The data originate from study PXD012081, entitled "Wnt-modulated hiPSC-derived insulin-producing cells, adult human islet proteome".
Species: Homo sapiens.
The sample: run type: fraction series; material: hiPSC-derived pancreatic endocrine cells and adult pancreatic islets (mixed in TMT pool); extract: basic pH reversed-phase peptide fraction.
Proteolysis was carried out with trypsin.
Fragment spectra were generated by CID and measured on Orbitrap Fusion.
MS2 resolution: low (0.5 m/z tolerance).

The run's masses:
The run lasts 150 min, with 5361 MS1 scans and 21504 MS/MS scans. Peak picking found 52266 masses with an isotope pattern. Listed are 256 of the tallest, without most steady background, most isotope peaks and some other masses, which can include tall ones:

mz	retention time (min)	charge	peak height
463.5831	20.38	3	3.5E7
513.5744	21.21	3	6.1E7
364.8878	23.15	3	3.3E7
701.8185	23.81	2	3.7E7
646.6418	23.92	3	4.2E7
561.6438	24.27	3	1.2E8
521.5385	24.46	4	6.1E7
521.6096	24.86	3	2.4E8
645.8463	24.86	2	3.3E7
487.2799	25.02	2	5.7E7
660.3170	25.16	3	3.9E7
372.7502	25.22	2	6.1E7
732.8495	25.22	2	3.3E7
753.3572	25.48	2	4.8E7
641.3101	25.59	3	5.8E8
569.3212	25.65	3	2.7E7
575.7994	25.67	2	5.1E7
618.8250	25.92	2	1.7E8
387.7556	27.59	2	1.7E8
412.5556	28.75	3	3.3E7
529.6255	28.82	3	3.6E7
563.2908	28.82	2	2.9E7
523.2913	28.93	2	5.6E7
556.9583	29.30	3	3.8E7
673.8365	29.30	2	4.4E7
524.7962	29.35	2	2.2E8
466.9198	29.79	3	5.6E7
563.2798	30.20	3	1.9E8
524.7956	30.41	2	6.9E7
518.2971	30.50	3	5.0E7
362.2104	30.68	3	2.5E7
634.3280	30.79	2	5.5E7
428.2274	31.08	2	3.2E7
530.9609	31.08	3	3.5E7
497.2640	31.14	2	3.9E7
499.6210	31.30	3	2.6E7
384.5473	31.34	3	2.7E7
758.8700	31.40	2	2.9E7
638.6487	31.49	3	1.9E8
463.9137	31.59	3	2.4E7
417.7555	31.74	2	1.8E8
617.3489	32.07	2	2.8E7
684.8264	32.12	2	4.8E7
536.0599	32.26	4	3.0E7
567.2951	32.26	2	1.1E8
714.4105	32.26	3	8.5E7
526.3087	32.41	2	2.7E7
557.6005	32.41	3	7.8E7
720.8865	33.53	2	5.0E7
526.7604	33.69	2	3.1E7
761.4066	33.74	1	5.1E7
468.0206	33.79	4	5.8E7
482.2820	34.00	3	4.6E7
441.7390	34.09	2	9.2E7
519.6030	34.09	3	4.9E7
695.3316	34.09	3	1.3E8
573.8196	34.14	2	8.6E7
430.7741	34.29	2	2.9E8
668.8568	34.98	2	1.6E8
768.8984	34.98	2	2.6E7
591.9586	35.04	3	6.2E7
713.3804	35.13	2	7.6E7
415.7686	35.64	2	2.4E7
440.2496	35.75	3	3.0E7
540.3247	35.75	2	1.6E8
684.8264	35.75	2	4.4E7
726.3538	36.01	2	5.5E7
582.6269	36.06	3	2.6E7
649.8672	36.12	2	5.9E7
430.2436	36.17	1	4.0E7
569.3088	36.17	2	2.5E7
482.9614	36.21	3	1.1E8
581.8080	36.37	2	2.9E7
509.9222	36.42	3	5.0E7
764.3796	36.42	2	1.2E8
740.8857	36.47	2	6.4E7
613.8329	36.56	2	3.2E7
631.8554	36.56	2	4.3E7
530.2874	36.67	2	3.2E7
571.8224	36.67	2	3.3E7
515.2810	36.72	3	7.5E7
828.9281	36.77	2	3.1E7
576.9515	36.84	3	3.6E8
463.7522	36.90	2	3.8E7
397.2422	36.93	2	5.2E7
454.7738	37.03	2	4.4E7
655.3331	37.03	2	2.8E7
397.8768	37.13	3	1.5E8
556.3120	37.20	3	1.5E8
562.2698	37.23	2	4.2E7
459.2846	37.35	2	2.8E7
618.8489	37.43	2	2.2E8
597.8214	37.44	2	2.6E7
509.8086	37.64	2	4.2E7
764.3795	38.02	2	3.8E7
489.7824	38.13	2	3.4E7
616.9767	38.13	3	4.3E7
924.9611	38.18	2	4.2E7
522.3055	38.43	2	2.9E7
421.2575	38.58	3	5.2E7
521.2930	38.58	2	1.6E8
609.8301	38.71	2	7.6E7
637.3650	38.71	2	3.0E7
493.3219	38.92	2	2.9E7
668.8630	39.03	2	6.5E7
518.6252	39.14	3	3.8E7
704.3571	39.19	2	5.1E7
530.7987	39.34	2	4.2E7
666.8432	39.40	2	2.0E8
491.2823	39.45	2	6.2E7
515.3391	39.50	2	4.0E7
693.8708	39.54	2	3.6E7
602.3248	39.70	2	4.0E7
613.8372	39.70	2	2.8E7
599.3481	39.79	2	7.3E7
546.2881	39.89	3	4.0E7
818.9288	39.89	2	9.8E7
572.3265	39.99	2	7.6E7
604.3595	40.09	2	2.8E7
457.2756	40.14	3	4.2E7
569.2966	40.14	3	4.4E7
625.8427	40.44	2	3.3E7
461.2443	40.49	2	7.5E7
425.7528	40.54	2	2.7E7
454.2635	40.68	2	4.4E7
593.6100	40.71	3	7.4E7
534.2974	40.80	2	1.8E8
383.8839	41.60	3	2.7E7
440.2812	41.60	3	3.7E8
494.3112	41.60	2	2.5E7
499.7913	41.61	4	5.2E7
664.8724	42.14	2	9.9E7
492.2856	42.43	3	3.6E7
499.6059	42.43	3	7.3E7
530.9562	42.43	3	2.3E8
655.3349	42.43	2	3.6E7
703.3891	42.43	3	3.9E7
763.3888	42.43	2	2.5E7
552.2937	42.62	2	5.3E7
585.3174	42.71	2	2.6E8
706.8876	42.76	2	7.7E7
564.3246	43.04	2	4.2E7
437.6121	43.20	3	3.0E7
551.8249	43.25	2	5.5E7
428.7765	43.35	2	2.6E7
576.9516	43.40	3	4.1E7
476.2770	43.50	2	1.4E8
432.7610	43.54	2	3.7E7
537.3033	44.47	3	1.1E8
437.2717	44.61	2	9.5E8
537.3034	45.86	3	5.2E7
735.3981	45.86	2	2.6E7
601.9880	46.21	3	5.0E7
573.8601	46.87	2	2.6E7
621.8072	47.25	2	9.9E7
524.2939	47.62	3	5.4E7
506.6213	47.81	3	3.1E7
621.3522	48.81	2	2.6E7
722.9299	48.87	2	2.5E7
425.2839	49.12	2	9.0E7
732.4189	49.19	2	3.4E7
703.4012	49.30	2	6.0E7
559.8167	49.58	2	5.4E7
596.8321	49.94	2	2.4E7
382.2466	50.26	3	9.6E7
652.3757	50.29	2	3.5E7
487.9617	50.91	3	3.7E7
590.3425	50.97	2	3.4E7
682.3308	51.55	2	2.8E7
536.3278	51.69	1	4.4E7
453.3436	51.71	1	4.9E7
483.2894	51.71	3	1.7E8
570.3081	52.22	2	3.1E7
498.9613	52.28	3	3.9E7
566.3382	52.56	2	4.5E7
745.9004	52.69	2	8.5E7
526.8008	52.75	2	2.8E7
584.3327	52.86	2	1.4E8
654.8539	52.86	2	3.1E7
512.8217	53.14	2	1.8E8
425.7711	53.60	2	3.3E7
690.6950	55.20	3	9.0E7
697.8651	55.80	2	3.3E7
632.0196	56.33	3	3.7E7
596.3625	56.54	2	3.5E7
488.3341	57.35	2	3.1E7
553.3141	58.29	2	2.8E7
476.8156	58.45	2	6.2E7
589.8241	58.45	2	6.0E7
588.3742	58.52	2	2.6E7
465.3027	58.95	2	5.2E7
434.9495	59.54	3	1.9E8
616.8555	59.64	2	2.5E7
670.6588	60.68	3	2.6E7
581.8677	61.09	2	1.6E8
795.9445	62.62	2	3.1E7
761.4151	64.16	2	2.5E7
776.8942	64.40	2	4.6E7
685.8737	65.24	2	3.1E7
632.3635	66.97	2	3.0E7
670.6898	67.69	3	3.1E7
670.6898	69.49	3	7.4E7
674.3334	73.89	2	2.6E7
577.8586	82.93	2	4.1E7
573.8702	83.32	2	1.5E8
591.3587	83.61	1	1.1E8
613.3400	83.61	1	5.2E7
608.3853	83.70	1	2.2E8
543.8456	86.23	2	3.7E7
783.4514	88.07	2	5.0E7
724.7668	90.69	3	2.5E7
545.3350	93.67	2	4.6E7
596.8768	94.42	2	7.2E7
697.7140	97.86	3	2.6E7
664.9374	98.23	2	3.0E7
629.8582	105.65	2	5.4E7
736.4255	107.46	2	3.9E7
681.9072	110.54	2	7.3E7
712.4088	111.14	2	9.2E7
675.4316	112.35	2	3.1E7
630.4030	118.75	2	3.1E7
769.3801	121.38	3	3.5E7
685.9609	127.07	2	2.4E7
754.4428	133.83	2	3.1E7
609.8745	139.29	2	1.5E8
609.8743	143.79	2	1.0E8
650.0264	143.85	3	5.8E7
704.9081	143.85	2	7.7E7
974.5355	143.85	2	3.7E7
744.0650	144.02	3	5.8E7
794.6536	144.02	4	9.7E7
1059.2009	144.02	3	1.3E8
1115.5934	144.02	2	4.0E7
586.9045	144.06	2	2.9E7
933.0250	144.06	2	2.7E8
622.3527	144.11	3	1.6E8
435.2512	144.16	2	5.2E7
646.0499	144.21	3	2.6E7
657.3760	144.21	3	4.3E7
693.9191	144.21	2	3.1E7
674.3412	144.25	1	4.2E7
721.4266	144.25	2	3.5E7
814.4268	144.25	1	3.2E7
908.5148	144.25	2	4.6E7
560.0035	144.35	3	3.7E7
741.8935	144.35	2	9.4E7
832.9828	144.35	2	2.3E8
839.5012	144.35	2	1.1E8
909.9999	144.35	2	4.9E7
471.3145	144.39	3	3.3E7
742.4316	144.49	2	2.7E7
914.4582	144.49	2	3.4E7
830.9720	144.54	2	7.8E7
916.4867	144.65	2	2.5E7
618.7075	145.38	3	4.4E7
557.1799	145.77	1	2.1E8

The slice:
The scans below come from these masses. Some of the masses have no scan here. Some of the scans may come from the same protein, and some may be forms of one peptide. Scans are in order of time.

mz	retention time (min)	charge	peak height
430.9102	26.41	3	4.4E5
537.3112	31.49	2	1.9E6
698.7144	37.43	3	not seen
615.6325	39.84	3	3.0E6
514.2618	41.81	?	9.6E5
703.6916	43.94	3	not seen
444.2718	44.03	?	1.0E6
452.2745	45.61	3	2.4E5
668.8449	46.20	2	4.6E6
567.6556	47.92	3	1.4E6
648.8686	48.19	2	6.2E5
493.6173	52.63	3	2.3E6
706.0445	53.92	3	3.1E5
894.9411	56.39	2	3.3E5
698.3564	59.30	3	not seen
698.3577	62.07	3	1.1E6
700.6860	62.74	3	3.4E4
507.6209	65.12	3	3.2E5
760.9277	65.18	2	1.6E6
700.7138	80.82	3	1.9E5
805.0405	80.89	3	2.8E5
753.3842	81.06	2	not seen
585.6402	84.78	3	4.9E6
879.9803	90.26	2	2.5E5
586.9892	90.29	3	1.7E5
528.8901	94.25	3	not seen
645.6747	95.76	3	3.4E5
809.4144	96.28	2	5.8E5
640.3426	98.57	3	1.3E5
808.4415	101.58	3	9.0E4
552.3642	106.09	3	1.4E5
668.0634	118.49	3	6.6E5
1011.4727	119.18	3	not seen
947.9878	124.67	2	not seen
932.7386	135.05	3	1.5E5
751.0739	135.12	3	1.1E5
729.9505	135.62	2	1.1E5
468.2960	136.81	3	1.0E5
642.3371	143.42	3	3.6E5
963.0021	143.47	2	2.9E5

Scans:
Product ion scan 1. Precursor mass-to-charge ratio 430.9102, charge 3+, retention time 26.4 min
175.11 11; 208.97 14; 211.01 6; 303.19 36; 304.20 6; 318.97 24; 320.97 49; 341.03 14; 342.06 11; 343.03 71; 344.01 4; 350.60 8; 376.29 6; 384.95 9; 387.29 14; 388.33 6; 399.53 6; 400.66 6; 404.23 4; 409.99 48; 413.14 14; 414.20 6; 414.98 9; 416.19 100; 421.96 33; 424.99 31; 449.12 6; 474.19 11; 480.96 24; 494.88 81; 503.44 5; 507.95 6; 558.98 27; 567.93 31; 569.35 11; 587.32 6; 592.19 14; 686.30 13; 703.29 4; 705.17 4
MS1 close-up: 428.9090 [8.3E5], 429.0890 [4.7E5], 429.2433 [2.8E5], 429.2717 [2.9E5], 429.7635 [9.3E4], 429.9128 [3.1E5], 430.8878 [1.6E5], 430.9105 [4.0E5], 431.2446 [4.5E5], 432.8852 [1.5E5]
Explained peaks:
  175.11 y1 +R
  303.19 y2 +Q
  592.19 y4 +C[Carbamidomethyl]E
  705.17 y5 +L
  409.99 y6(2+) +L
  350.60 b4(2+)
  494.88 b6(2+) +C[Carbamidomethyl]E
  558.98 b7(2+) +Q
  569.35 b3-NH3
  424.99 p-H2O(3+)
What it could be:
#1 [TMT6plex]-RSLLC[Carbamidomethyl]EQR: 98%
Source protein: Vacuolar protein sorting-associated protein 33A (VPS33A, Q96AX1)

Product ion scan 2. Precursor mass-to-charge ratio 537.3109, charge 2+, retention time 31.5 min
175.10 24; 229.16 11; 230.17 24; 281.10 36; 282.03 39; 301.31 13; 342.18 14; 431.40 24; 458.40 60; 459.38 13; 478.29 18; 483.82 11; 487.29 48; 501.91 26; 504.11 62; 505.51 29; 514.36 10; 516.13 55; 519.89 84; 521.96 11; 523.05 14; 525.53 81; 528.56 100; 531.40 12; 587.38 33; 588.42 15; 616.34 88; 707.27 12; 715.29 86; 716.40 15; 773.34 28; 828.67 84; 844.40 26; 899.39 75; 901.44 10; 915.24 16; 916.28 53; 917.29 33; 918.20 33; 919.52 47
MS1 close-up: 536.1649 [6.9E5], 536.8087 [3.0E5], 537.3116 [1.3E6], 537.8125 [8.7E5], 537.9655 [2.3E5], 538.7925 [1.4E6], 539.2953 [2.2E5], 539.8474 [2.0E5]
Explained peaks:
  175.10 y1 +R
  458.40 y4 +VLA
  587.38 y5 +E
  773.34 y7 +GE
  301.31 b1 +[TMT6plex]-A
  487.29 b3 +GE
  616.34 b4 +E
  715.29 b5 +V
  828.67 b6 +L
  899.39 b7 +A
  229.16 y2-NH3
  342.18 y3-NH3
  528.56 p-H2O(2+)
  588.42 y5 M+1
What it could be:
#1 [TMT6plex]-AGEEVLAR: 90%
#2 [TMT6plex]-QEEVLAR: 10%
Source protein: PHD finger protein 20-like protein 1 (PHF20L1, A8MW92)

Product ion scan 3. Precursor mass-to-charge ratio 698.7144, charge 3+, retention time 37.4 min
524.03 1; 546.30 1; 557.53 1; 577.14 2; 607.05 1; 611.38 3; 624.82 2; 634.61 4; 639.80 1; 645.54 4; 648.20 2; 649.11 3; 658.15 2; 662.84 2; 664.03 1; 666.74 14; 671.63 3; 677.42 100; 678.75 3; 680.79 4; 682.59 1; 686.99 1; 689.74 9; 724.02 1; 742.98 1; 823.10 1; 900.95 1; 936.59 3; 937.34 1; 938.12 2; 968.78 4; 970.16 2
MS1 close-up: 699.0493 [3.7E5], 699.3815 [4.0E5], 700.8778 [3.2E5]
Explained peaks: nothing assigned
What it could be:
#1 [TMT6plex]-GVC[Carbamidomethyl]PEM[Oxidation]EQAGGK[TMT6plex]K[TMT6plex]: 60%
#2 other: 40%
Source protein: Metabotropic glutamate receptor 7 (GRM7, Q14831), if the peptide is right

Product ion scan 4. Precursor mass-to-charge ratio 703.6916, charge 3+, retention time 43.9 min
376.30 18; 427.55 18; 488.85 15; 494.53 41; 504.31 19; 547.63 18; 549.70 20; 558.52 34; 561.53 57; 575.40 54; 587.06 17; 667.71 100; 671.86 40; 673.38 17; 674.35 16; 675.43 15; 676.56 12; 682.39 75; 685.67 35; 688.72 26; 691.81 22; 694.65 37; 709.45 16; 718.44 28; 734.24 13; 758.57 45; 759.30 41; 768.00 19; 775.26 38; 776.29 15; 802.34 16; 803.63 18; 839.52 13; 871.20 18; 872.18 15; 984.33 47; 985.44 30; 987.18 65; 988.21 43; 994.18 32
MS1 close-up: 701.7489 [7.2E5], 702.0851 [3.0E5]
Explained peaks:
  376.30 y1 +K[TMT6plex]
  504.31 y2 +Q
  575.40 y3 +A
  759.30 b5
  667.71 b10(2+)
  718.44 b11(2+) +T
  768.00 b12(2+) +V
  803.63 b13(2+) +A
  709.45 b11-H2O(2+)
  775.26 y12(2+) or y5
What it could be:
#1 [TMT6plex]-NTDQASM[Oxidation]PEN[Deamidated]TVAQK[TMT6plex]: 50%
#2 [TMT6plex]-N[Deamidated]TDQASM[Oxidation]PENTVAQK[TMT6plex]: 30%
#3 [TMT6plex]-NTDQ[Deamidated]ASM[Oxidation]PENTVAQK[TMT6plex]: 5%
Source protein: Myosin-10 (MYH10, P35580)

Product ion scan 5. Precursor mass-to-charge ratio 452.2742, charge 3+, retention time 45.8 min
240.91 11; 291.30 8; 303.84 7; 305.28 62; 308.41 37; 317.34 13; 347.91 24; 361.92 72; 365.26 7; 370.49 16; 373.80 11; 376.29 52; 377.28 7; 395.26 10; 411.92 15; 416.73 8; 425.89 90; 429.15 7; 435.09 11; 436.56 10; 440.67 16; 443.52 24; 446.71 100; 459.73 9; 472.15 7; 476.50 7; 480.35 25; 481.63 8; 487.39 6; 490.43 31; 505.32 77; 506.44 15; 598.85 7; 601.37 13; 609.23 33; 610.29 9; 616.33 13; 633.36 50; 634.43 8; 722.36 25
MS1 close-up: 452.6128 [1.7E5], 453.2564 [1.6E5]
Explained peaks:
  376.29 y1 +K[TMT6plex]
  505.32 y2 +E
  633.36 y3 +Q
  317.34 y3(2+)
  373.80 y4(2+) +L
  480.35 b2 +[TMT6plex]-LH
  240.91 b2(2+)
  609.23 b3 +E
  305.28 b3(2+)
  722.36 b4 +L
  361.92 b4(2+)
  425.89 b5(2+) +Q
  490.43 b6(2+) +E
  487.39 y2-H2O
  616.33 y3-NH3
  429.15 y5-H2O(2+)
  416.73 b5-H2O(2+)
  377.28 y1 M+1
  506.44 y2 M+1
  610.29 b3 M+1
  634.43 y3 M+1
What it could be:
#1 [TMT6plex]-LHELQEK[TMT6plex]: 75%
#2 [TMT6plex]-LEHLQEK[TMT6plex]: 10%

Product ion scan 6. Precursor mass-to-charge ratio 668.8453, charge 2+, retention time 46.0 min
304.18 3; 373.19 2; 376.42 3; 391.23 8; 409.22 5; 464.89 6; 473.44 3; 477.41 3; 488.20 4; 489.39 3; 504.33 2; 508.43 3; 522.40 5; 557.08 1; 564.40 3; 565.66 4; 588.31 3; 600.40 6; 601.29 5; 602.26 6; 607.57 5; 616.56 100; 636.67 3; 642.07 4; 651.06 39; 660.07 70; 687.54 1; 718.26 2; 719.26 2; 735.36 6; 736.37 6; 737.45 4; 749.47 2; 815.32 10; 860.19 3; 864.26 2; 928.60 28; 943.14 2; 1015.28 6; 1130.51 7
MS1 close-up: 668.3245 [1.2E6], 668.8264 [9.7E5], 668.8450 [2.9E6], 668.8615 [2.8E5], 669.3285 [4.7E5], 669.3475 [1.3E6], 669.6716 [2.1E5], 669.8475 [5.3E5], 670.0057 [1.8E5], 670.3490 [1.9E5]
Explained peaks:
  409.22 y4
  522.40 y5 +I
  600.40 b3 +[TMT6plex]-ELQ
  687.54 b4 +S
  815.32 b5 +Q
  928.60 b6 +I
  1130.51 b8 +SD
  304.18 y3-H2O
  391.23 y4-H2O
  504.33 y5-H2O
  719.26 y7-H2O
  660.07 p-H2O(2+)
What it could be:
#1 [TMT6plex]-ELQSQISDTS: 99%
Source protein: Keratin, type II cytoskeletal 8 (KRT8, P05787) (or a close relative)

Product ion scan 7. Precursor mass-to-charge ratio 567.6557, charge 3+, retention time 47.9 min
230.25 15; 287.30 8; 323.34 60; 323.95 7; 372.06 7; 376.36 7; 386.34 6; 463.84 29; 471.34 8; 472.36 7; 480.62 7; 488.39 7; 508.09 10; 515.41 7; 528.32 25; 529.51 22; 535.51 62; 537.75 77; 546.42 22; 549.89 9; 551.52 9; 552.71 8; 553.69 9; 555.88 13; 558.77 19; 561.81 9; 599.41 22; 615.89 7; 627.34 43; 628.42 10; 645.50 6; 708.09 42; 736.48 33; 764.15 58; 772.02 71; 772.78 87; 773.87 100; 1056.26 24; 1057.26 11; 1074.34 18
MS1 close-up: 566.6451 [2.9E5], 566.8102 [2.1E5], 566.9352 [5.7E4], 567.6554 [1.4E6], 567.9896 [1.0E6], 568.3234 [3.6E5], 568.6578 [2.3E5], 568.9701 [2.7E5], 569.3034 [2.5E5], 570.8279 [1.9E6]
Explained peaks:
  645.50 y3 +IK[TMT6plex]R
  323.34 y3(2+)
  1074.34 y7
  537.75 y7(2+)
  615.89 y9(2+) +GV
  708.09 y11(2+) +PS
  287.30 b1 +[TMT6plex]-G
  528.32 b4 +PSG
  1056.26 b9
  764.15 b11(2+) +IK[TMT6plex]
  627.34 b5 or y3-H2O
  561.81 p-H2O(3+)
  1057.26 b9 M+1
What it could be:
#1 [TMT6plex]-GPSGVPC[Carbamidomethyl]GDIK[TMT6plex]R: 99%
Source protein: Metabotropic glutamate receptor 7 (GRM7, Q14831)

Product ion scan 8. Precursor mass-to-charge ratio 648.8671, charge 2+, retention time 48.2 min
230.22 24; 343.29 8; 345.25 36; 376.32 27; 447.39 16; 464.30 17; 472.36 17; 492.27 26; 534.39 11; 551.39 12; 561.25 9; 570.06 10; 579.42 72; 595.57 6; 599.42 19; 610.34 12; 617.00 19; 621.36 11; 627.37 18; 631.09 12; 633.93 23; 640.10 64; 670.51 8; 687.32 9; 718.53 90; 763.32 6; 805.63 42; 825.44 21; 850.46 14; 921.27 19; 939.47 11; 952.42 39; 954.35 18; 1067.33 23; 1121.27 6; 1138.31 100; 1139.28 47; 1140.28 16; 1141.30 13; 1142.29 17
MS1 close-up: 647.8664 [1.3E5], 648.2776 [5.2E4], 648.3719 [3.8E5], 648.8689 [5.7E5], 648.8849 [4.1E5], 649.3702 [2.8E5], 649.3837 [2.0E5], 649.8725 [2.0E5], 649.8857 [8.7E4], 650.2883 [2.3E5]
Explained peaks:
  376.32 y1 +K[TMT6plex]
  447.39 y2 +A
  534.39 y3 +S
  621.36 y4 +S
  718.53 y5 +P
  805.63 y6 +S
  952.42 y7 +F
  345.25 b1 +[TMT6plex]-D
  492.27 b2 +F
  579.42 b3 +S
  763.32 b5 +PS
  850.46 b6 +S
  561.25 b3-H2O
  464.30 a2
  551.39 a3
  640.10 p-H2O(2+)
What it could be:
#1 [TMT6plex]-DFSPSSAK[TMT6plex]: 99%
Source protein: Neurosecretory protein VGF (VGF, O15240)

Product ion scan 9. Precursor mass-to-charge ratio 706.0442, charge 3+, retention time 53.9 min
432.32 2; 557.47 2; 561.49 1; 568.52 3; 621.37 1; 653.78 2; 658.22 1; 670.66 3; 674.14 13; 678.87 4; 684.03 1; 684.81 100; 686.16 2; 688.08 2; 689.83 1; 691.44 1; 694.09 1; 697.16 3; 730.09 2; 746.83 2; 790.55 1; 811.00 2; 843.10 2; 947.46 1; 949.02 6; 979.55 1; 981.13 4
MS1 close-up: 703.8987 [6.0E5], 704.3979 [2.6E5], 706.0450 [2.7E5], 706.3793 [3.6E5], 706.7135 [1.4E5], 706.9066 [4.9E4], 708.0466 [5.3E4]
Explained peaks:
  568.52 y6(2+)
  843.10 y11(2+)
What it could be:
#1 [TMT6plex]-SDEGESM[Oxidation]PTFGK[TMT6plex]K[TMT6plex]: 90%
Source protein: Cell surface hyaluronidase CEMIP2 (CEMIP2, Q9UHN6)

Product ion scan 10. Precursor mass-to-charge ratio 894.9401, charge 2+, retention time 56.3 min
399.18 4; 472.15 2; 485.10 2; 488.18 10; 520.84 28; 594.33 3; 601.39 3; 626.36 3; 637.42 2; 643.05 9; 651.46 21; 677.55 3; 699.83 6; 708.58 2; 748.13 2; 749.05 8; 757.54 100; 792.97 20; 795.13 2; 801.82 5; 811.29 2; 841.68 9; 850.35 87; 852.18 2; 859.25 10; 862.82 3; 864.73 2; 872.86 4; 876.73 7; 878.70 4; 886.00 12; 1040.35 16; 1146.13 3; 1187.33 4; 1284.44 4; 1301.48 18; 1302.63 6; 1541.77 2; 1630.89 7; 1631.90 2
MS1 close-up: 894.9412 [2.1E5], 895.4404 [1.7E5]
Explained peaks:
  488.18 y5
  749.05 y7 +FN
  1146.13 y11
  643.05 b4
  811.29 b6 +PA
  1040.35 b8 +ND
  520.84 b8(2+)
  1187.33 b9 +F
  594.33 b9(2+)
  1301.48 b10 +N
  699.83 b11(2+) +P
  757.54 b12(2+) +D
  792.97 b13(2+) +A
  850.35 b14(2+) +D
  626.36 b4-NH3
  651.46 y12(2+) or b10(2+)
  841.68 b14-NH3(2+) or b14-H2O(2+)
  886.00 p-H2O(2+)
  1302.63 b10 M+1
What it could be:
#1 [TMT6plex]-GTVRPANDFNPDADA: 99%
Source protein: Annexin A6 (ANXA6, P08133)

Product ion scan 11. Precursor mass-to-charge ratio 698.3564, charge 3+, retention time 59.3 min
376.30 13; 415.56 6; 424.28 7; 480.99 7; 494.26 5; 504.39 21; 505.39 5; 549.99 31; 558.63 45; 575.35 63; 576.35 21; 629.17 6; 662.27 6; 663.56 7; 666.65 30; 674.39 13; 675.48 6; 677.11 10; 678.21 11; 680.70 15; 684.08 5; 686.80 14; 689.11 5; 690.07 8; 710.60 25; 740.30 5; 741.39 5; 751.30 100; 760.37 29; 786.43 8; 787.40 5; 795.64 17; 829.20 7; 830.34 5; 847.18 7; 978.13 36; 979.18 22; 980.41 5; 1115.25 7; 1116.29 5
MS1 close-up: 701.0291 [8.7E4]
Explained peaks:
  376.30 y1 +K[TMT6plex]
  504.39 y2 +Q
  575.35 y3 +A
  674.39 y4 +V
  558.63 y8(2+)
  689.11 b4
  760.37 b5 +A
  847.18 b6 +S
  978.13 b7 +M
  710.60 b11(2+)
  795.64 b13(2+) +VA
  786.43 b13-H2O(2+)
  505.39 y2 M+1
  576.35 y3 M+1
  675.48 y4 M+1
  979.18 b7 M+1
What it could be:
#1 [TMT6plex]-N[Deamidated]TDQASMPENTVAQK[TMT6plex]: 80%
#2 [TMT6plex]-NTDQ[Deamidated]ASMPENTVAQK[TMT6plex]: 15%
Source protein: Myosin-10 (MYH10, P35580)

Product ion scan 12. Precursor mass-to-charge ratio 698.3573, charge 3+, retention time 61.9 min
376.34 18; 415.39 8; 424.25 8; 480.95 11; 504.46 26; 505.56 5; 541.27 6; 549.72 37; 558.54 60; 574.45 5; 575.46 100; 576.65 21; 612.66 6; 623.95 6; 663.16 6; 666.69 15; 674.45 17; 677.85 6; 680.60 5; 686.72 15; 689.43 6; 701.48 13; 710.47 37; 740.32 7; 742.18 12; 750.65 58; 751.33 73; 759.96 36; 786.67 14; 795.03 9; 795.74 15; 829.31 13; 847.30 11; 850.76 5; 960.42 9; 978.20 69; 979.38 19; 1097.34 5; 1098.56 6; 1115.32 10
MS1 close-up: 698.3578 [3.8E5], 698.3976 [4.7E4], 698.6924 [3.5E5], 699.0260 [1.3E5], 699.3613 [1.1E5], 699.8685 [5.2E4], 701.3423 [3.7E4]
Explained peaks:
  376.34 y1 +K[TMT6plex]
  504.46 y2 +Q
  575.46 y3 +A
  674.45 y4 +V
  558.54 y8(2+)
  623.95 y9(2+) +M
  689.43 b4
  847.30 b6 +AS
  424.25 b6(2+)
  978.20 b7 +M
  710.47 b11(2+)
  759.96 b12(2+) +V
  795.74 b13(2+) +A
  1098.56 y8-NH3
  742.18 b5-H2O
  829.31 b6-H2O
  960.42 b7-H2O
  480.95 b7-H2O(2+)
  701.48 b11-H2O(2+)
  505.56 y2 M+1
  576.65 y3 M+1
  979.38 b7 M+1
What it could be:
#1 [TMT6plex]-N[Deamidated]TDQASMPENTVAQK[TMT6plex]: 75%
#2 [TMT6plex]-NTDQ[Deamidated]ASMPENTVAQK[TMT6plex]: 15%
Source protein: Myosin-10 (MYH10, P35580)

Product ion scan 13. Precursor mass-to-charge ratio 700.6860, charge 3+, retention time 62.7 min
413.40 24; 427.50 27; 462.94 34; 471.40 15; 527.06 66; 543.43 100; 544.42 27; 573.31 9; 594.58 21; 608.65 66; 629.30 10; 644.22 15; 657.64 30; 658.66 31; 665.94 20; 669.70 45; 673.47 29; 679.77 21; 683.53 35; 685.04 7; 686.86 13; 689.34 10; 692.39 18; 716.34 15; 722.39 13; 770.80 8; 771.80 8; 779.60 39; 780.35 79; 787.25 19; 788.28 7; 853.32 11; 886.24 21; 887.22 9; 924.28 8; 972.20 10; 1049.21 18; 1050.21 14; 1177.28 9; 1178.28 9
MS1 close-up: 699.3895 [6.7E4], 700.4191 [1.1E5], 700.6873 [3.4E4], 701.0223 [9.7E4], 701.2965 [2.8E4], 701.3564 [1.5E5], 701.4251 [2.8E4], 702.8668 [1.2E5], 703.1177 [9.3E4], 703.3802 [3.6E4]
Explained peaks: nothing assigned
What it could be: not identified

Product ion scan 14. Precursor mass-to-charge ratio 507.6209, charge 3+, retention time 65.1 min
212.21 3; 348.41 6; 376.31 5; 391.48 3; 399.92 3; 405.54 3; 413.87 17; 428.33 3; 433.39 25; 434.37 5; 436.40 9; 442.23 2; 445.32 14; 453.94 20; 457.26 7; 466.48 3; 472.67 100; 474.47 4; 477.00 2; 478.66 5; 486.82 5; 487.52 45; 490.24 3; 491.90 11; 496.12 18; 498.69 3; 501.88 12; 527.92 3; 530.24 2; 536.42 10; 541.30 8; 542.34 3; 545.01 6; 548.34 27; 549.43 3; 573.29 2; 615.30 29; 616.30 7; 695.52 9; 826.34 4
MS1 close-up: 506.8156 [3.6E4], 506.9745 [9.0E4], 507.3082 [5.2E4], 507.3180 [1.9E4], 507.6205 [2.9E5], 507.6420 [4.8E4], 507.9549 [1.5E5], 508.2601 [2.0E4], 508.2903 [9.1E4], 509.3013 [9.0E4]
Explained peaks:
  376.31 y1 +K[TMT6plex]
  433.39 y2 +G
  548.34 y3 +D
  695.52 y4 +F
  453.94 y6(2+) +PN
  615.30 b4
  826.34 b6 +PN
  413.87 b6(2+)
  487.52 b7(2+) +F
  545.01 b8(2+) +D
  573.29 b9(2+) +G
  530.24 y3-H2O
  434.37 y2 M+1
  549.43 y3 M+1
  616.30 b4 M+1
What it could be:
#1 [TMT6plex]-VATNPNFDGK[TMT6plex]: 99%
Source protein: Atlastin-1 (ATL1, Q8WXF7)

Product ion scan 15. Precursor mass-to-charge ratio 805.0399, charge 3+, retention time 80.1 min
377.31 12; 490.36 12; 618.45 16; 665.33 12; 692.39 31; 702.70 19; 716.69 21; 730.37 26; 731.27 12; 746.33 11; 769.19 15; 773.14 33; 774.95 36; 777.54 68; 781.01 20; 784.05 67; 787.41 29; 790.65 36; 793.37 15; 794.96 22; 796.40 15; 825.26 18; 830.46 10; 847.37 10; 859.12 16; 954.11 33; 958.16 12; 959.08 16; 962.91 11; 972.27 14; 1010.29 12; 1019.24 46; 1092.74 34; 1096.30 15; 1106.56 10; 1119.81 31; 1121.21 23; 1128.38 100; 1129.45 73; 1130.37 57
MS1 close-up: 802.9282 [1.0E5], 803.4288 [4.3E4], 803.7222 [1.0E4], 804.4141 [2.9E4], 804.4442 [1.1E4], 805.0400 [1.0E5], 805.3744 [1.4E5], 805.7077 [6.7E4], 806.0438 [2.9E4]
Explained peaks:
  825.26 y6
  954.11 y7 +E
  702.70 y12(2+)
  784.05 y13(2+) +Y
  1019.24 y17(2+)
  377.31 b1 +[TMT6plex]-F
  490.36 b2 +I
  618.45 b3 +Q
  746.33 b4 +Q
  847.37 b5 +T
  730.37 b11(2+)
  794.96 b12(2+) +E
  859.12 b13(2+) +Q
  1119.81 b17(2+)
  830.46 b5-NH3
What it could be:
#1 [TMT6plex]-FIQQTYPSGGEEQAQYC[Carbamidomethyl]R with a sodium ion in place of a proton (+21.982 Da); the site is not settled: 40%
#2 other: 60%
Source protein: Programmed cell death 6-interacting protein (PDCD6IP, Q8WUM4), if the peptide is right

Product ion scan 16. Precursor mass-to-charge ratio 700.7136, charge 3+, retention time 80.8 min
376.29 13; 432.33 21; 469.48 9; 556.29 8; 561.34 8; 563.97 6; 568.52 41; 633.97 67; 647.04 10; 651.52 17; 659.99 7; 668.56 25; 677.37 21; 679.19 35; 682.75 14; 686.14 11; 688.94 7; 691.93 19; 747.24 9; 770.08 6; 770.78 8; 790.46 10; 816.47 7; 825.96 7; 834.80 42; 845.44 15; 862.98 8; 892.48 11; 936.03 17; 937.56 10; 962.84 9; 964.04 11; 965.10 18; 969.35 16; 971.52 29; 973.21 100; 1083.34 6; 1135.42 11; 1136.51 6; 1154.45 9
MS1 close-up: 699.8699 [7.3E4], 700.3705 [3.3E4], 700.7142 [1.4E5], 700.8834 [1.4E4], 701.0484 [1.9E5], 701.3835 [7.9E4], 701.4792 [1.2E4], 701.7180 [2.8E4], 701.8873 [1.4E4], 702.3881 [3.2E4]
Explained peaks:
  376.29 y1 +K[TMT6plex]
  790.46 y3 +GK[TMT6plex]
  937.56 y4 +F
  469.48 y4(2+)
  568.52 y6(2+) +PT
  633.97 y7(2+) +M
  677.37 y8(2+) +S
  770.78 y10(2+) +GE
  834.80 y11(2+) +E
  892.48 y12(2+) +D
  432.33 b2 +[TMT6plex]-SD
  561.34 b3 +E
  747.24 b5 +GE
  862.98 b12(2+)
  668.56 y8-H2O(2+)
  825.96 y11-H2O(2+)
  816.47 b6-H2O
What it could be:
#1 [TMT6plex]-SDEGESMPTFGK[TMT6plex]K[TMT6plex]: 99%
Source protein: Cell surface hyaluronidase CEMIP2 (CEMIP2, Q9UHN6)

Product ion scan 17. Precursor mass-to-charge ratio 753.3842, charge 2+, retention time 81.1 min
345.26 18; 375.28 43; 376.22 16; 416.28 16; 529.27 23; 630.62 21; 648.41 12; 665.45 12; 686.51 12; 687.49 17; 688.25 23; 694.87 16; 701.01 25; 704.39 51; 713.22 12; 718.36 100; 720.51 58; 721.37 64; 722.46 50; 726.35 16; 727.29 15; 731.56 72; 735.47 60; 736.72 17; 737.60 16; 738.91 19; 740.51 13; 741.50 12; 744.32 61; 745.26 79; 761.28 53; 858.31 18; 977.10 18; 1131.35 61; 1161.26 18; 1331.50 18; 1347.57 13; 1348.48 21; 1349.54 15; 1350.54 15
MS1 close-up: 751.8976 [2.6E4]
Explained peaks:
  375.28 y3 +AER
  648.41 y6 +TGD
  761.28 y7 +L
  977.10 y9 +TD
  1161.26 y11 +AL
  345.26 b1 +[TMT6plex]-D
  416.28 b2 +A
  529.27 b3 +L
  745.26 b5 +TD
  858.31 b6 +L
  1131.35 b9 +TGD
  1331.50 b11 +AE
  744.32 p-H2O(2+)
  376.22 y3 M+1
What it could be:
#1 [TMT6plex]-DALTDLTGDAER: 99%
Source protein: Diacylglycerol lipase-alpha (DAGLA, Q9Y4D2)

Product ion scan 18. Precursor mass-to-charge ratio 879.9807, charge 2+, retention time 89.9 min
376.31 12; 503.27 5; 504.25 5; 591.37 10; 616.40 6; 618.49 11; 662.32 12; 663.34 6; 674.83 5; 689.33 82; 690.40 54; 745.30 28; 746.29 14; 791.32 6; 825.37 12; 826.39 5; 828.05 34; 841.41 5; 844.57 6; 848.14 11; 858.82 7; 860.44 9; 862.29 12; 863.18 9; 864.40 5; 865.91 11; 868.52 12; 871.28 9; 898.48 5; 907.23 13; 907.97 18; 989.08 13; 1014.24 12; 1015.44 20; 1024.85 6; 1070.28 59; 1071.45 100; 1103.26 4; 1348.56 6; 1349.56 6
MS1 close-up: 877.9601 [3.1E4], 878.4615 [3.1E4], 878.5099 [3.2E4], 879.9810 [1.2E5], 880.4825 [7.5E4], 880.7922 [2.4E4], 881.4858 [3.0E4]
Explained peaks:
  376.31 y1 +K[TMT6plex]
  689.33 y4 +PSE
  1014.24 y7 +PLD
  503.27 b3 +[TMT6plex]-GES
  616.40 b4 +I
  745.30 b5 +E
  1070.28 b8 +PLD
  746.29 b5 M+1
What it could be:
#1 [TMT6plex]-GESIEPLDPSEK[TMT6plex]: 90%
Source protein: Receptor tyrosine-protein kinase erbB-3 (ERBB3, P21860)

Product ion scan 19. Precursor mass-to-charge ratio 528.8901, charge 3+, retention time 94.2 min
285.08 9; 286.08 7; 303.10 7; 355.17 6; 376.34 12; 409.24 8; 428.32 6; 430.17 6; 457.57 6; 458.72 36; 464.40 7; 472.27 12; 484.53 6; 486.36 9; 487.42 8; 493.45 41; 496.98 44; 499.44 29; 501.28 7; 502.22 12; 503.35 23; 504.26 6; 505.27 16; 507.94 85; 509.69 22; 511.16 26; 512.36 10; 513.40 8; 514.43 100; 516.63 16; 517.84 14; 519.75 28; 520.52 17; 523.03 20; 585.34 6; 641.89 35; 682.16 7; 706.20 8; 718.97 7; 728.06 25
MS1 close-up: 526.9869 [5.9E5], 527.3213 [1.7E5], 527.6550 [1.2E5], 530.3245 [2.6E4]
Explained peaks: nothing assigned
What it could be: no peptide assigned

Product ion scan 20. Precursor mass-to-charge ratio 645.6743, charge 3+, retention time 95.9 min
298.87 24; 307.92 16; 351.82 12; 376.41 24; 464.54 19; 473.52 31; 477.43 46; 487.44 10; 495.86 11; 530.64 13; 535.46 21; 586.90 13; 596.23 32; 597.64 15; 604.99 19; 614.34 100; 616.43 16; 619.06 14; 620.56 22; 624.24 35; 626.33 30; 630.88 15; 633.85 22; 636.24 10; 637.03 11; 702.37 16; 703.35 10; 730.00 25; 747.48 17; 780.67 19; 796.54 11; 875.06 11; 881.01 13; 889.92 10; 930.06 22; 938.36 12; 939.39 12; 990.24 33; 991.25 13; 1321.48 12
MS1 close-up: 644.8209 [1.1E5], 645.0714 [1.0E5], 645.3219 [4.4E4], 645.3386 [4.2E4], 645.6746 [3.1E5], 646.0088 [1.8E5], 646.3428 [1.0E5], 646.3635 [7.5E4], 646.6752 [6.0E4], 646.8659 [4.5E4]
Explained peaks:
  376.41 y1 +K[TMT6plex]
  477.43 y2 +T
  614.34 y3 +H
  307.92 y3(2+)
  473.52 y6(2+) +MSI
  616.43 b4
  747.48 b5 +M
  495.86 b7(2+) +QN[Deamidated]
  604.99 b9(2+) +MS
  730.00 b11(2+) +IH
  780.67 b12(2+) +T
  796.54 y5-H2O
  464.54 y6-H2O(2+)
  596.23 b9-H2O(2+)
What it could be:
#1 [TMT6plex]-LESGMQN[Deamidated]MSIHTK[TMT6plex]: 98%
Source protein: Keratin, type II cytoskeletal 8 (KRT8, P05787) (or a close relative)

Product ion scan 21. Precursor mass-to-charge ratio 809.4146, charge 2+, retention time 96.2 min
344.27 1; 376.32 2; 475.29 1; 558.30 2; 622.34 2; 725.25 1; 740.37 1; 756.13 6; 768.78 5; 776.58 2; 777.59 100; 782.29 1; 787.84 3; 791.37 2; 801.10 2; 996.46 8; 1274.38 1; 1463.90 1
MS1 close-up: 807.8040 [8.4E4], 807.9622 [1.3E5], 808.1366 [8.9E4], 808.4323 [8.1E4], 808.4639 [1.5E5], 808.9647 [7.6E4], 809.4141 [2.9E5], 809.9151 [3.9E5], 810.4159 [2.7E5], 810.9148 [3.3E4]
Explained peaks:
  376.32 y1 +K[TMT6plex]
  996.46 y7
  344.27 b1 +[TMT6plex]-N
  475.29 b2 +M
  622.34 b3 +M[Oxidation]
What it could be:
#1 [TMT6plex]-NMM[Oxidation]PSSFAMK[TMT6plex]: 80%
#2 [TMT6plex]-NM[Oxidation]MPSSFAMK[TMT6plex]: 5%
Source protein: Ribosome quality control complex subunit NEMF (NEMF, O60524)

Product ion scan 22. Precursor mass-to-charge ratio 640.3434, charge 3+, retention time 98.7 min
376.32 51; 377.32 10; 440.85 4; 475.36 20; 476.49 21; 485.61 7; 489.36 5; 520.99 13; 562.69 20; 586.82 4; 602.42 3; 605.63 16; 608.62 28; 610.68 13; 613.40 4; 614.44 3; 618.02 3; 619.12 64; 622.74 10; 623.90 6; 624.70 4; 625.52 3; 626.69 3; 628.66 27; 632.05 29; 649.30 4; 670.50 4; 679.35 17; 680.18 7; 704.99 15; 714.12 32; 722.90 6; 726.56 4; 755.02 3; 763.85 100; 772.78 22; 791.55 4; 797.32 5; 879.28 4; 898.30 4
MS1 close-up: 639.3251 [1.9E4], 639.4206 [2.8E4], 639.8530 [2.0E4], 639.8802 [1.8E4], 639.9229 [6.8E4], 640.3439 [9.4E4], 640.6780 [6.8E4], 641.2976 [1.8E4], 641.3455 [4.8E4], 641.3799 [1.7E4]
Explained peaks:
  376.32 y1 +K[TMT6plex]
  475.36 y2 +V
  649.30 y4 +SS
  613.40 b3 +[TMT6plex]-GYY
  520.99 b8(2+)
  679.35 b11(2+) +DDS
  722.90 b12(2+) +S
  772.78 b13(2+) +V
  714.12 b12-H2O(2+)
  377.32 y1 M+1
What it could be:
#1 [TMT6plex]-GYYLATAADDSSVK[TMT6plex]: 99%
Source protein: Pre-mRNA-processing factor 19 (PRPF19, Q9UMS4)

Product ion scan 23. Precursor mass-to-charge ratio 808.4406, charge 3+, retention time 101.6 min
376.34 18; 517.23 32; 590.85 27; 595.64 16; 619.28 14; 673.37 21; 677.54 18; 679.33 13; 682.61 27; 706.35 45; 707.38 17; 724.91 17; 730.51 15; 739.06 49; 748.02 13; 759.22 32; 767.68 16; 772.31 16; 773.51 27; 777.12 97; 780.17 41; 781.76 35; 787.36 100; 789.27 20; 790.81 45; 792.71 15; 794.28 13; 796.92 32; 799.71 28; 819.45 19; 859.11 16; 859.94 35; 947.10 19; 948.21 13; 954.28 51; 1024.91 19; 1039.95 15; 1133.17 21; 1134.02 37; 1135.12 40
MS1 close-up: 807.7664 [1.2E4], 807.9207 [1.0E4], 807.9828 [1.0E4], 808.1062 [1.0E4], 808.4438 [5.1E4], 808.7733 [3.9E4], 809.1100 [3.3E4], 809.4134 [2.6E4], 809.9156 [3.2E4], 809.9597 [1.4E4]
Explained peaks:
  376.34 y1 +K[TMT6plex]
  619.28 y3 +NE
  706.35 y4 +S
  819.45 y5 +I
  954.28 y13(2+)
  1039.95 y15(2+) +GD
  517.23 b3 +[TMT6plex]-DGD
  682.61 b9(2+)
  739.06 b10(2+) +L
  859.94 b12(2+) +QI
  1024.91 b15(2+) +SNE
  673.37 b9-H2O(2+)
  707.38 y4 M+1
What it could be:
#1 [TMT6plex]-DGDK[TMT6plex]SPMSSLQISNEK[TMT6plex]: 99%
Source protein: Death domain-associated protein 6 (DAXX, Q9UER7)

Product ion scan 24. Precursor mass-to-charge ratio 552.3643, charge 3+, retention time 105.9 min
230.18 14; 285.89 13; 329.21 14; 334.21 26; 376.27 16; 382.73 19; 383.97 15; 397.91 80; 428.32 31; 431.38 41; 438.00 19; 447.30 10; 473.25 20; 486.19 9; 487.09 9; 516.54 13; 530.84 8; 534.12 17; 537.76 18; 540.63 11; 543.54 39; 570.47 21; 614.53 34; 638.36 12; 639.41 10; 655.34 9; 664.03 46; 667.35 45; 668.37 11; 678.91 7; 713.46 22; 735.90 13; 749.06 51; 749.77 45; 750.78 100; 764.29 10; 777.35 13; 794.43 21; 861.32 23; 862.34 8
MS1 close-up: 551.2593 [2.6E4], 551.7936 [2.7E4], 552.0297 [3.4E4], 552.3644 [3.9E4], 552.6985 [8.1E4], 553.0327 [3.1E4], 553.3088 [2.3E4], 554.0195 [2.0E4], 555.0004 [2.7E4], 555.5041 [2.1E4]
Explained peaks:
  376.27 y1 +K[TMT6plex]
  473.25 y2 +P
  570.47 y3 +P
  285.89 y3(2+)
  667.35 y4 +P
  764.29 y5 +P
  382.73 y5(2+)
  861.32 y6 +P
  431.38 y6(2+)
  614.53 y9(2+) +PLR
  664.03 y10(2+) +V
  329.21 b1 +[TMT6plex]-V
  428.32 b2 +V
  638.36 b4 +PL
  794.43 b5 +R
  397.91 b5(2+)
  543.54 b8(2+) +PPP
  668.37 y4 M+1
  862.34 y6 M+1
What it could be:
#1 [TMT6plex]-VVPLRPPPPPK[TMT6plex]: 99%
Source protein: Cell surface hyaluronidase CEMIP2 (CEMIP2, Q9UHN6)

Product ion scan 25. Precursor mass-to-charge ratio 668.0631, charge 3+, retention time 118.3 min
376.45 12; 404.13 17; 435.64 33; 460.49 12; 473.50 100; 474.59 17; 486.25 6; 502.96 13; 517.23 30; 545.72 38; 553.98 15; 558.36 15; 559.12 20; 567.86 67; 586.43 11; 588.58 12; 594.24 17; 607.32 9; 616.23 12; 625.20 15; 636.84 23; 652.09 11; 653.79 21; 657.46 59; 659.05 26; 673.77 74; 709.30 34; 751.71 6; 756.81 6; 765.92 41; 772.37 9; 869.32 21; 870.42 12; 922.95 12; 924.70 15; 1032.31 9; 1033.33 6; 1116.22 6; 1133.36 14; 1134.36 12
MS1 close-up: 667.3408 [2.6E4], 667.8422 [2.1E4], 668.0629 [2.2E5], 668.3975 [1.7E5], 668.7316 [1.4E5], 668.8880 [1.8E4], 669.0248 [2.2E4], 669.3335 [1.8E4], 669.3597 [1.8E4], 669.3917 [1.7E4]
Explained peaks:
  473.50 y2 +PK[TMT6plex]
  586.43 y3 +I
  657.46 y4 +A
  772.37 y5 +N[Deamidated]
  869.32 y6 +P
  435.64 y6(2+)
  404.13 b4(2+)
  460.49 b5(2+) +I
  517.23 b6(2+) +L
  616.23 b8(2+) +TP
  673.77 b9(2+) +N[Deamidated]
  709.30 b10(2+) +A
  765.92 b11(2+) +I
  558.36 b7-H2O(2+)
  474.59 y2 M+1
  870.42 y6 M+1
What it could be:
#1 [TMT6plex]-QRYEILTPN[Deamidated]AIPK[TMT6plex]: 75%
#2 [TMT6plex]-Q[Deamidated]RYEILTPNAIPK[TMT6plex]: 15%
Source protein: Myosin-10 (MYH10, P35580) (or a close relative)

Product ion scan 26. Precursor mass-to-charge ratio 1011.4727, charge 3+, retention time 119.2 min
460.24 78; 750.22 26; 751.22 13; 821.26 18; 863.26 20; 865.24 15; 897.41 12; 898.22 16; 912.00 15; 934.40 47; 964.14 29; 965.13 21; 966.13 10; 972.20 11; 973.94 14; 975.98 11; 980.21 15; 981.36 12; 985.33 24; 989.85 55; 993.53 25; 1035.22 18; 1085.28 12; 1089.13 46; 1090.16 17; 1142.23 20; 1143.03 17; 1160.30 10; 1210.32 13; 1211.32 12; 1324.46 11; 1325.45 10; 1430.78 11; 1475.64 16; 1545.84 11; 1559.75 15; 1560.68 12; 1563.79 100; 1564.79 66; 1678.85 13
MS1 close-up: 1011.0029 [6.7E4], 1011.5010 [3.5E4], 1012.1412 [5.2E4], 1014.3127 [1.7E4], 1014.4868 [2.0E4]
Explained peaks:
  750.22 y6
  865.24 y7 +D
  964.14 y8 +V
  1324.46 y11 +NFV
  897.41 b6
  912.00 b14(2+)
  985.33 b15(2+) +F
  1035.22 b16(2+) +V
  1142.23 b18(2+) +VD
  1210.32 y10 or b9-NH3
  751.22 y6 M+1
  965.13 y8 M+1
  1325.45 y11 M+1
What it could be:
#1 [TMT6plex]-YQYGGVC[Carbamidomethyl]VASC[Carbamidomethyl]PHNFVVDQTSC[Carbamidomethyl]VR: 90%
Source protein: Receptor tyrosine-protein kinase erbB-3 (ERBB3, P21860)

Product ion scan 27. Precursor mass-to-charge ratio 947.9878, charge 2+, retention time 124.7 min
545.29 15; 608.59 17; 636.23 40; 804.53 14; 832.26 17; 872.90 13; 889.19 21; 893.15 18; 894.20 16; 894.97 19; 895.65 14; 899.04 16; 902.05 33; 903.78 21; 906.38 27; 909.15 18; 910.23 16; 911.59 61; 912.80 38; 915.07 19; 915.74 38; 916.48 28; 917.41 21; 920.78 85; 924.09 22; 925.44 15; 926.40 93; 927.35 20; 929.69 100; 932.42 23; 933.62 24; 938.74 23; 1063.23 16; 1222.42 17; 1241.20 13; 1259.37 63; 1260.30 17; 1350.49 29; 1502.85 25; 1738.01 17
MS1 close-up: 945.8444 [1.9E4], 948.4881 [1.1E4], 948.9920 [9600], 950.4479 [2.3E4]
Explained peaks:
  545.29 y4
  1063.23 y9
  1259.37 y11 +PV
  636.23 b4
  832.26 b6 +PV
  889.19 b7 +G
  1222.42 b10 +SFV
  1350.49 b11 +Q
  938.74 p-H2O(2+)
  1260.30 y11 M+1
What it could be:
#1 [TMT6plex]-YGGEPVGSFVQPC[Carbamidomethyl]LR: 80%
#2 other: 20%
Source protein: Glycogen debranching enzyme (AGL, P35573), if the peptide is right

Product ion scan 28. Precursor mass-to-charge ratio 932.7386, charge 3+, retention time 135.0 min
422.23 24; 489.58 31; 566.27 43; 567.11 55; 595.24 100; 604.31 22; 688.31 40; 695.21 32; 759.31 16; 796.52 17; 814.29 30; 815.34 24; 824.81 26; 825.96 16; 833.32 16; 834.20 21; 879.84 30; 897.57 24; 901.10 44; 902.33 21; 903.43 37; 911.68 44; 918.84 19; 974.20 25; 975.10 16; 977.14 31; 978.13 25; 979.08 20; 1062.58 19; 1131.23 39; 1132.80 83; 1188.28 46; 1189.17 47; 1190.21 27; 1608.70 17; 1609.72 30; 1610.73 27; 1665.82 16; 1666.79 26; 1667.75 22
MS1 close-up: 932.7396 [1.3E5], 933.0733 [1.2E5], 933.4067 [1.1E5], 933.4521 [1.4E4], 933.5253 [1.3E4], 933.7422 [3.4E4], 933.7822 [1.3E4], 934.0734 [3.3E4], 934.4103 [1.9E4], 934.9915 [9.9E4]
Explained peaks:
  422.23 y3 +SC[Carbamidomethyl]R
  695.21 y5 +C[Carbamidomethyl]L
  977.14 y8 +PGQ
  1131.23 y10 +PG
  566.27 y10(2+)
  1188.28 y11 +G
  595.24 y11(2+)
  796.52 y14(2+) +GC[Carbamidomethyl]W
  824.81 y15(2+) +G
  911.68 y17(2+) +SS
  604.31 b3 +[TMT6plex]-VC[Carbamidomethyl]D
  814.29 b5 +PL
  974.20 b6 +C[Carbamidomethyl]
  1608.70 b12
  833.32 b13(2+) +G
  901.10 b15-H2O(2+)
  759.31 y13-NH3(2+) or y13-H2O(2+)
  975.10 b6 M+1
What it could be:
#1 [TMT6plex]-VC[Carbamidomethyl]DPLC[Carbamidomethyl]SSGGC[Carbamidomethyl]WGPGPGQC[Carbamidomethyl]LSC[Carbamidomethyl]R: 99%
Source protein: Receptor tyrosine-protein kinase erbB-3 (ERBB3, P21860)

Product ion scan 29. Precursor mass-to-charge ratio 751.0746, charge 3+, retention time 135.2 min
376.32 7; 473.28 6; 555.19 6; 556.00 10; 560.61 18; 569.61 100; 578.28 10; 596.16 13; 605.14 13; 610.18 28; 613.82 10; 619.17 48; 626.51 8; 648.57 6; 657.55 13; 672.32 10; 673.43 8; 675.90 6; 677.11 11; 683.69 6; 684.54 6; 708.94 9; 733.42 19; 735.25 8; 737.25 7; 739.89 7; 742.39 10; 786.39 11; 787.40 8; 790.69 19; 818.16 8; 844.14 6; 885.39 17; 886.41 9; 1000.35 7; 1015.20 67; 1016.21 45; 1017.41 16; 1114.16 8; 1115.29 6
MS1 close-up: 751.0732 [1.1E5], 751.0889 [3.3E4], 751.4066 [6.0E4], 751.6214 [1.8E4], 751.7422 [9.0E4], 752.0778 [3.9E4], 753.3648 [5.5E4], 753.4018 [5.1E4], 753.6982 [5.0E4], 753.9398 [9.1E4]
Explained peaks:
  1015.20 y8
  626.51 y10(2+) +HV
  683.69 y11(2+) +N[Deamidated]
  733.42 y12(2+) +V
  818.16 y14(2+) +GL
  786.39 b6
  885.39 b7 +V
  1000.35 b8 +N[Deamidated]
  569.61 b9(2+) +H
  619.17 b10(2+) +V
  560.61 b9-H2O(2+) or b9-NH3(2+)
  886.41 b7 M+1
  1016.21 y8 M+1
What it could be:
#1 [TMT6plex]-TVVSGLVN[Deamidated]HVPLEQMQNR: 85%
#2 other: 15%
Source protein: Aminoacyl tRNA synthase complex-interacting multifunctional protein 1 (AIMP1, Q12904)

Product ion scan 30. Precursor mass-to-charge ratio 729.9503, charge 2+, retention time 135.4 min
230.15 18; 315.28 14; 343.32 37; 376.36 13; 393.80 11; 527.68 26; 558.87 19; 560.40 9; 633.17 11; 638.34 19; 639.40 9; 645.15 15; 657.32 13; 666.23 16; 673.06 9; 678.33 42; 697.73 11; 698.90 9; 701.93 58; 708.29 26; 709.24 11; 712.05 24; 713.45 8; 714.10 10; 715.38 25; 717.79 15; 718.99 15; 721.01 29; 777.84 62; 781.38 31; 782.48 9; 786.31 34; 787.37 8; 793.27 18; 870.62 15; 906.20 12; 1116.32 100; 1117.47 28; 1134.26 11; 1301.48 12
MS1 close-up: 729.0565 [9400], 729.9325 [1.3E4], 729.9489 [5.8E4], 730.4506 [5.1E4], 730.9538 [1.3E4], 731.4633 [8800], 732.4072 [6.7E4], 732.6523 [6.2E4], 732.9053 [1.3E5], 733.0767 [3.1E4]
Explained peaks:
  376.36 y1 +K[TMT6plex]
  678.33 y4 +TNS
  793.27 y5 +D
  906.20 y6 +L
  1116.32 y8 +PL
  558.87 y8(2+)
  343.32 b1 +[TMT6plex]-L
  666.23 b4 +PLL
  781.38 b5 +D
  315.28 a1
  638.34 a4
  721.01 p-H2O(2+)
  782.48 b5 M+1
  1117.47 y8 M+1
What it could be:
#1 [TMT6plex]-LPLLDTNSK[TMT6plex]: 99%
Source protein: Maestro heat-like repeat-containing protein family member 1 (MROH1, Q8NDA8)

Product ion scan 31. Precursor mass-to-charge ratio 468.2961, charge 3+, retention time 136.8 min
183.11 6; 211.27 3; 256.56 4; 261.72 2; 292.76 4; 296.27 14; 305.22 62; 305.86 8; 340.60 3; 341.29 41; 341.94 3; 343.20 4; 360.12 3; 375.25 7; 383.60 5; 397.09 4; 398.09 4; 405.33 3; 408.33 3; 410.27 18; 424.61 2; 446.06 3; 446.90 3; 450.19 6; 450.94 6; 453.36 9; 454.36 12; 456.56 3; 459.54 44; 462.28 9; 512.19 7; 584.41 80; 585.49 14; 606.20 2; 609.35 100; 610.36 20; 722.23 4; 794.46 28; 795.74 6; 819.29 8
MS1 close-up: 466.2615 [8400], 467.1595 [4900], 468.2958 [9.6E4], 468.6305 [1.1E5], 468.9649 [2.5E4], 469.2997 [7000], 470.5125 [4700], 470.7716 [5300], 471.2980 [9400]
Explained peaks:
  375.25 y3 +SLR
  512.19 y4 +H
  609.35 y5 +P
  305.22 y5(2+)
  819.29 y7 +PI
  410.27 y7(2+)
  343.20 b1 +[TMT6plex]-L
  584.41 b3 +QI
  341.29 b4(2+) +P
  794.46 b5 +I
  296.27 y5-H2O(2+)
  453.36 b2-H2O
  454.36 b2-NH3
  462.28 p-H2O(3+)
  585.49 b3 M+1
  610.36 y5 M+1
What it could be:
#1 [TMT6plex]-LQIPIPHSLR: 99%
Source protein: Mediator of RNA polymerase II transcription subunit 23 (MED23, Q9ULK4)

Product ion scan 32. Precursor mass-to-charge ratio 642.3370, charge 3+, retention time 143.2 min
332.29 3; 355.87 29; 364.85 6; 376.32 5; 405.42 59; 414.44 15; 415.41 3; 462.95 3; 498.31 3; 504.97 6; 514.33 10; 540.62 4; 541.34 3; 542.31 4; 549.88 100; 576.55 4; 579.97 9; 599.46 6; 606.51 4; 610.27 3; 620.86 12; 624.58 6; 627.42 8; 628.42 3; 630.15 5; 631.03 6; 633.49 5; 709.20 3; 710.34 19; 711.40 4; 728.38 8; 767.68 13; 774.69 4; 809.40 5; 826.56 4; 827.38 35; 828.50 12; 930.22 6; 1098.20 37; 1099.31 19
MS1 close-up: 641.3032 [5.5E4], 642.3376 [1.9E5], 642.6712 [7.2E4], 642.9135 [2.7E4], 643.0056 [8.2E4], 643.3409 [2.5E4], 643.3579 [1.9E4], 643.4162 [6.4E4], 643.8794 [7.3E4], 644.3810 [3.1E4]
Explained peaks:
  504.97 y4
  930.22 y7 +YFN[Deamidated]
  1098.20 y9 +PA
  549.88 y9(2+)
  514.33 b3 +[TMT6plex]-NAV
  627.42 b4 +I
  728.38 b5 +T
  827.38 b6 +V
  414.44 b6(2+)
  462.95 b7(2+) +P
  498.31 b8(2+) +A
  579.97 b9(2+) +Y
  610.27 b4-NH3
  710.34 b5-H2O
  809.40 b6-H2O
  628.42 b4 M+1
  828.50 b6 M+1
  1099.31 y9 M+1
What it could be:
#1 [TMT6plex]-NAVITVPAYFN[Deamidated]DSQR: 95%
Source protein: Stress-70 protein, mitochondrial (HSPA9, P38646) (or a close relative)

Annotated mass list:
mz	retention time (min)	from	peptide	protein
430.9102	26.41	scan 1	[TMT6plex]-RSLLC[Carbamidomethyl]EQR	VPS33A
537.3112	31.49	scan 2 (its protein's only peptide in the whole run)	[TMT6plex]-AGEEVLAR	PHF20L1 (rests on one peptide)
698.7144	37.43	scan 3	[TMT6plex]-GVC[Carbamidomethyl]PEM[Oxidation]EQAGGK[TMT6plex]K[TMT6plex] (uncertain)	GRM7, if the peptide is right
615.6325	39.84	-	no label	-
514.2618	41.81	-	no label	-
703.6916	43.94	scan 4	[TMT6plex]-NTDQASM[Oxidation]PEN[Deamidated]TVAQK[TMT6plex] (site uncertain)	MYH10
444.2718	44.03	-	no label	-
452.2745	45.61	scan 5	[TMT6plex]-LHELQEK[TMT6plex] (uncertain)	-
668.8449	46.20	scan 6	[TMT6plex]-ELQSQISDTS	KRT8 (or a close relative)
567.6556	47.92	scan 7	[TMT6plex]-GPSGVPC[Carbamidomethyl]GDIK[TMT6plex]R	GRM7
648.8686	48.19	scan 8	[TMT6plex]-DFSPSSAK[TMT6plex]	VGF
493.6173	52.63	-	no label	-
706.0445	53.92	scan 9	[TMT6plex]-SDEGESM[Oxidation]PTFGK[TMT6plex]K[TMT6plex]	CEMIP2
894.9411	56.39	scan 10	[TMT6plex]-GTVRPANDFNPDADA	ANXA6
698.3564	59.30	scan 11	[TMT6plex]-N[Deamidated]TDQASMPENTVAQK[TMT6plex] (site uncertain)	MYH10
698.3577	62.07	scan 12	[TMT6plex]-N[Deamidated]TDQASMPENTVAQK[TMT6plex] (site uncertain)	MYH10
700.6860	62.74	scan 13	no label	-
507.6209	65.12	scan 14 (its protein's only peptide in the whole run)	[TMT6plex]-VATNPNFDGK[TMT6plex]	ATL1 (rests on one peptide)
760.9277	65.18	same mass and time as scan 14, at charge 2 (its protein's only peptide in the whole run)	[TMT6plex]-VATNPNFDGK[TMT6plex]	ATL1 (rests on one peptide)
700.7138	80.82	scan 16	[TMT6plex]-SDEGESMPTFGK[TMT6plex]K[TMT6plex]	CEMIP2
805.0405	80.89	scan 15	[TMT6plex]-FIQQTYPSGGEEQAQYC[Carbamidomethyl]R + a sodium ion in place of a proton (+21.982 Da) (site open) (only a guess)	PDCD6IP, if the peptide is right
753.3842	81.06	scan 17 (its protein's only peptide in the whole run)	[TMT6plex]-DALTDLTGDAER	DAGLA (rests on one peptide)
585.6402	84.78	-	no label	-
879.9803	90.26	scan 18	[TMT6plex]-GESIEPLDPSEK[TMT6plex]	ERBB3
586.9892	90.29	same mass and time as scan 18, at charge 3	[TMT6plex]-GESIEPLDPSEK[TMT6plex]	ERBB3
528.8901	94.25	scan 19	no label	-
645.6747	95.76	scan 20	[TMT6plex]-LESGMQN[Deamidated]MSIHTK[TMT6plex]	KRT8 (or a close relative)
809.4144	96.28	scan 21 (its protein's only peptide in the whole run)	[TMT6plex]-NMM[Oxidation]PSSFAMK[TMT6plex] (site uncertain)	NEMF (rests on one peptide)
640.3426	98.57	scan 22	[TMT6plex]-GYYLATAADDSSVK[TMT6plex]	PRPF19
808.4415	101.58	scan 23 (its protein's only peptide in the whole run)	[TMT6plex]-DGDK[TMT6plex]SPMSSLQISNEK[TMT6plex]	DAXX (rests on one peptide)
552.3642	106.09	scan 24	[TMT6plex]-VVPLRPPPPPK[TMT6plex]	CEMIP2
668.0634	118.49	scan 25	[TMT6plex]-QRYEILTPN[Deamidated]AIPK[TMT6plex] (site uncertain)	MYH10 (or a close relative)
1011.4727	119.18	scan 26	[TMT6plex]-YQYGGVC[Carbamidomethyl]VASC[Carbamidomethyl]PHNFVVDQTSC[Carbamidomethyl]VR	ERBB3
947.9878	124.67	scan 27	[TMT6plex]-YGGEPVGSFVQPC[Carbamidomethyl]LR (uncertain)	AGL, if the peptide is right
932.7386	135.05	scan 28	[TMT6plex]-VC[Carbamidomethyl]DPLC[Carbamidomethyl]SSGGC[Carbamidomethyl]WGPGPGQC[Carbamidomethyl]LSC[Carbamidomethyl]R	ERBB3
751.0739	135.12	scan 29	[TMT6plex]-TVVSGLVN[Deamidated]HVPLEQMQNR	AIMP1
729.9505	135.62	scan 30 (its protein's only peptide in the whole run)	[TMT6plex]-LPLLDTNSK[TMT6plex]	MROH1 (rests on one peptide)
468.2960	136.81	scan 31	[TMT6plex]-LQIPIPHSLR	MED23
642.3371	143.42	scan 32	[TMT6plex]-NAVITVPAYFN[Deamidated]DSQR	HSPA9 (or a close relative)
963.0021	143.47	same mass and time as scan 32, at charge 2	[TMT6plex]-NAVITVPAYFN[Deamidated]DSQR	HSPA9 (or a close relative)

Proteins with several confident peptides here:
- Scans 4, 11, 12 and 25: 2 peptides of Myosin-10 (MYH10, P35580). These scans cover residues 366-380 and 726-738 of its 1976 residues. 1 of the peptides could also come from a close relative.
- Scans 6 and 20: 2 peptides of Keratin, type II cytoskeletal 8 (KRT8, P05787). These scans cover residues 234-243 and 402-414 of its 483 residues. 1 of the peptides could also come from a close relative.
- Scans 9, 16 and 24: 2 peptides of Cell surface hyaluronidase CEMIP2 (CEMIP2, Q9UHN6). These scans cover residues 32-42 and 208-220 of its 1383 residues.
- Scans 18, 26 and 28: 3 peptides of Receptor tyrosine-protein kinase erbB-3 (ERBB3, P21860). These scans cover residues 280-303, 499-521 and 684-695 of its 1342 residues.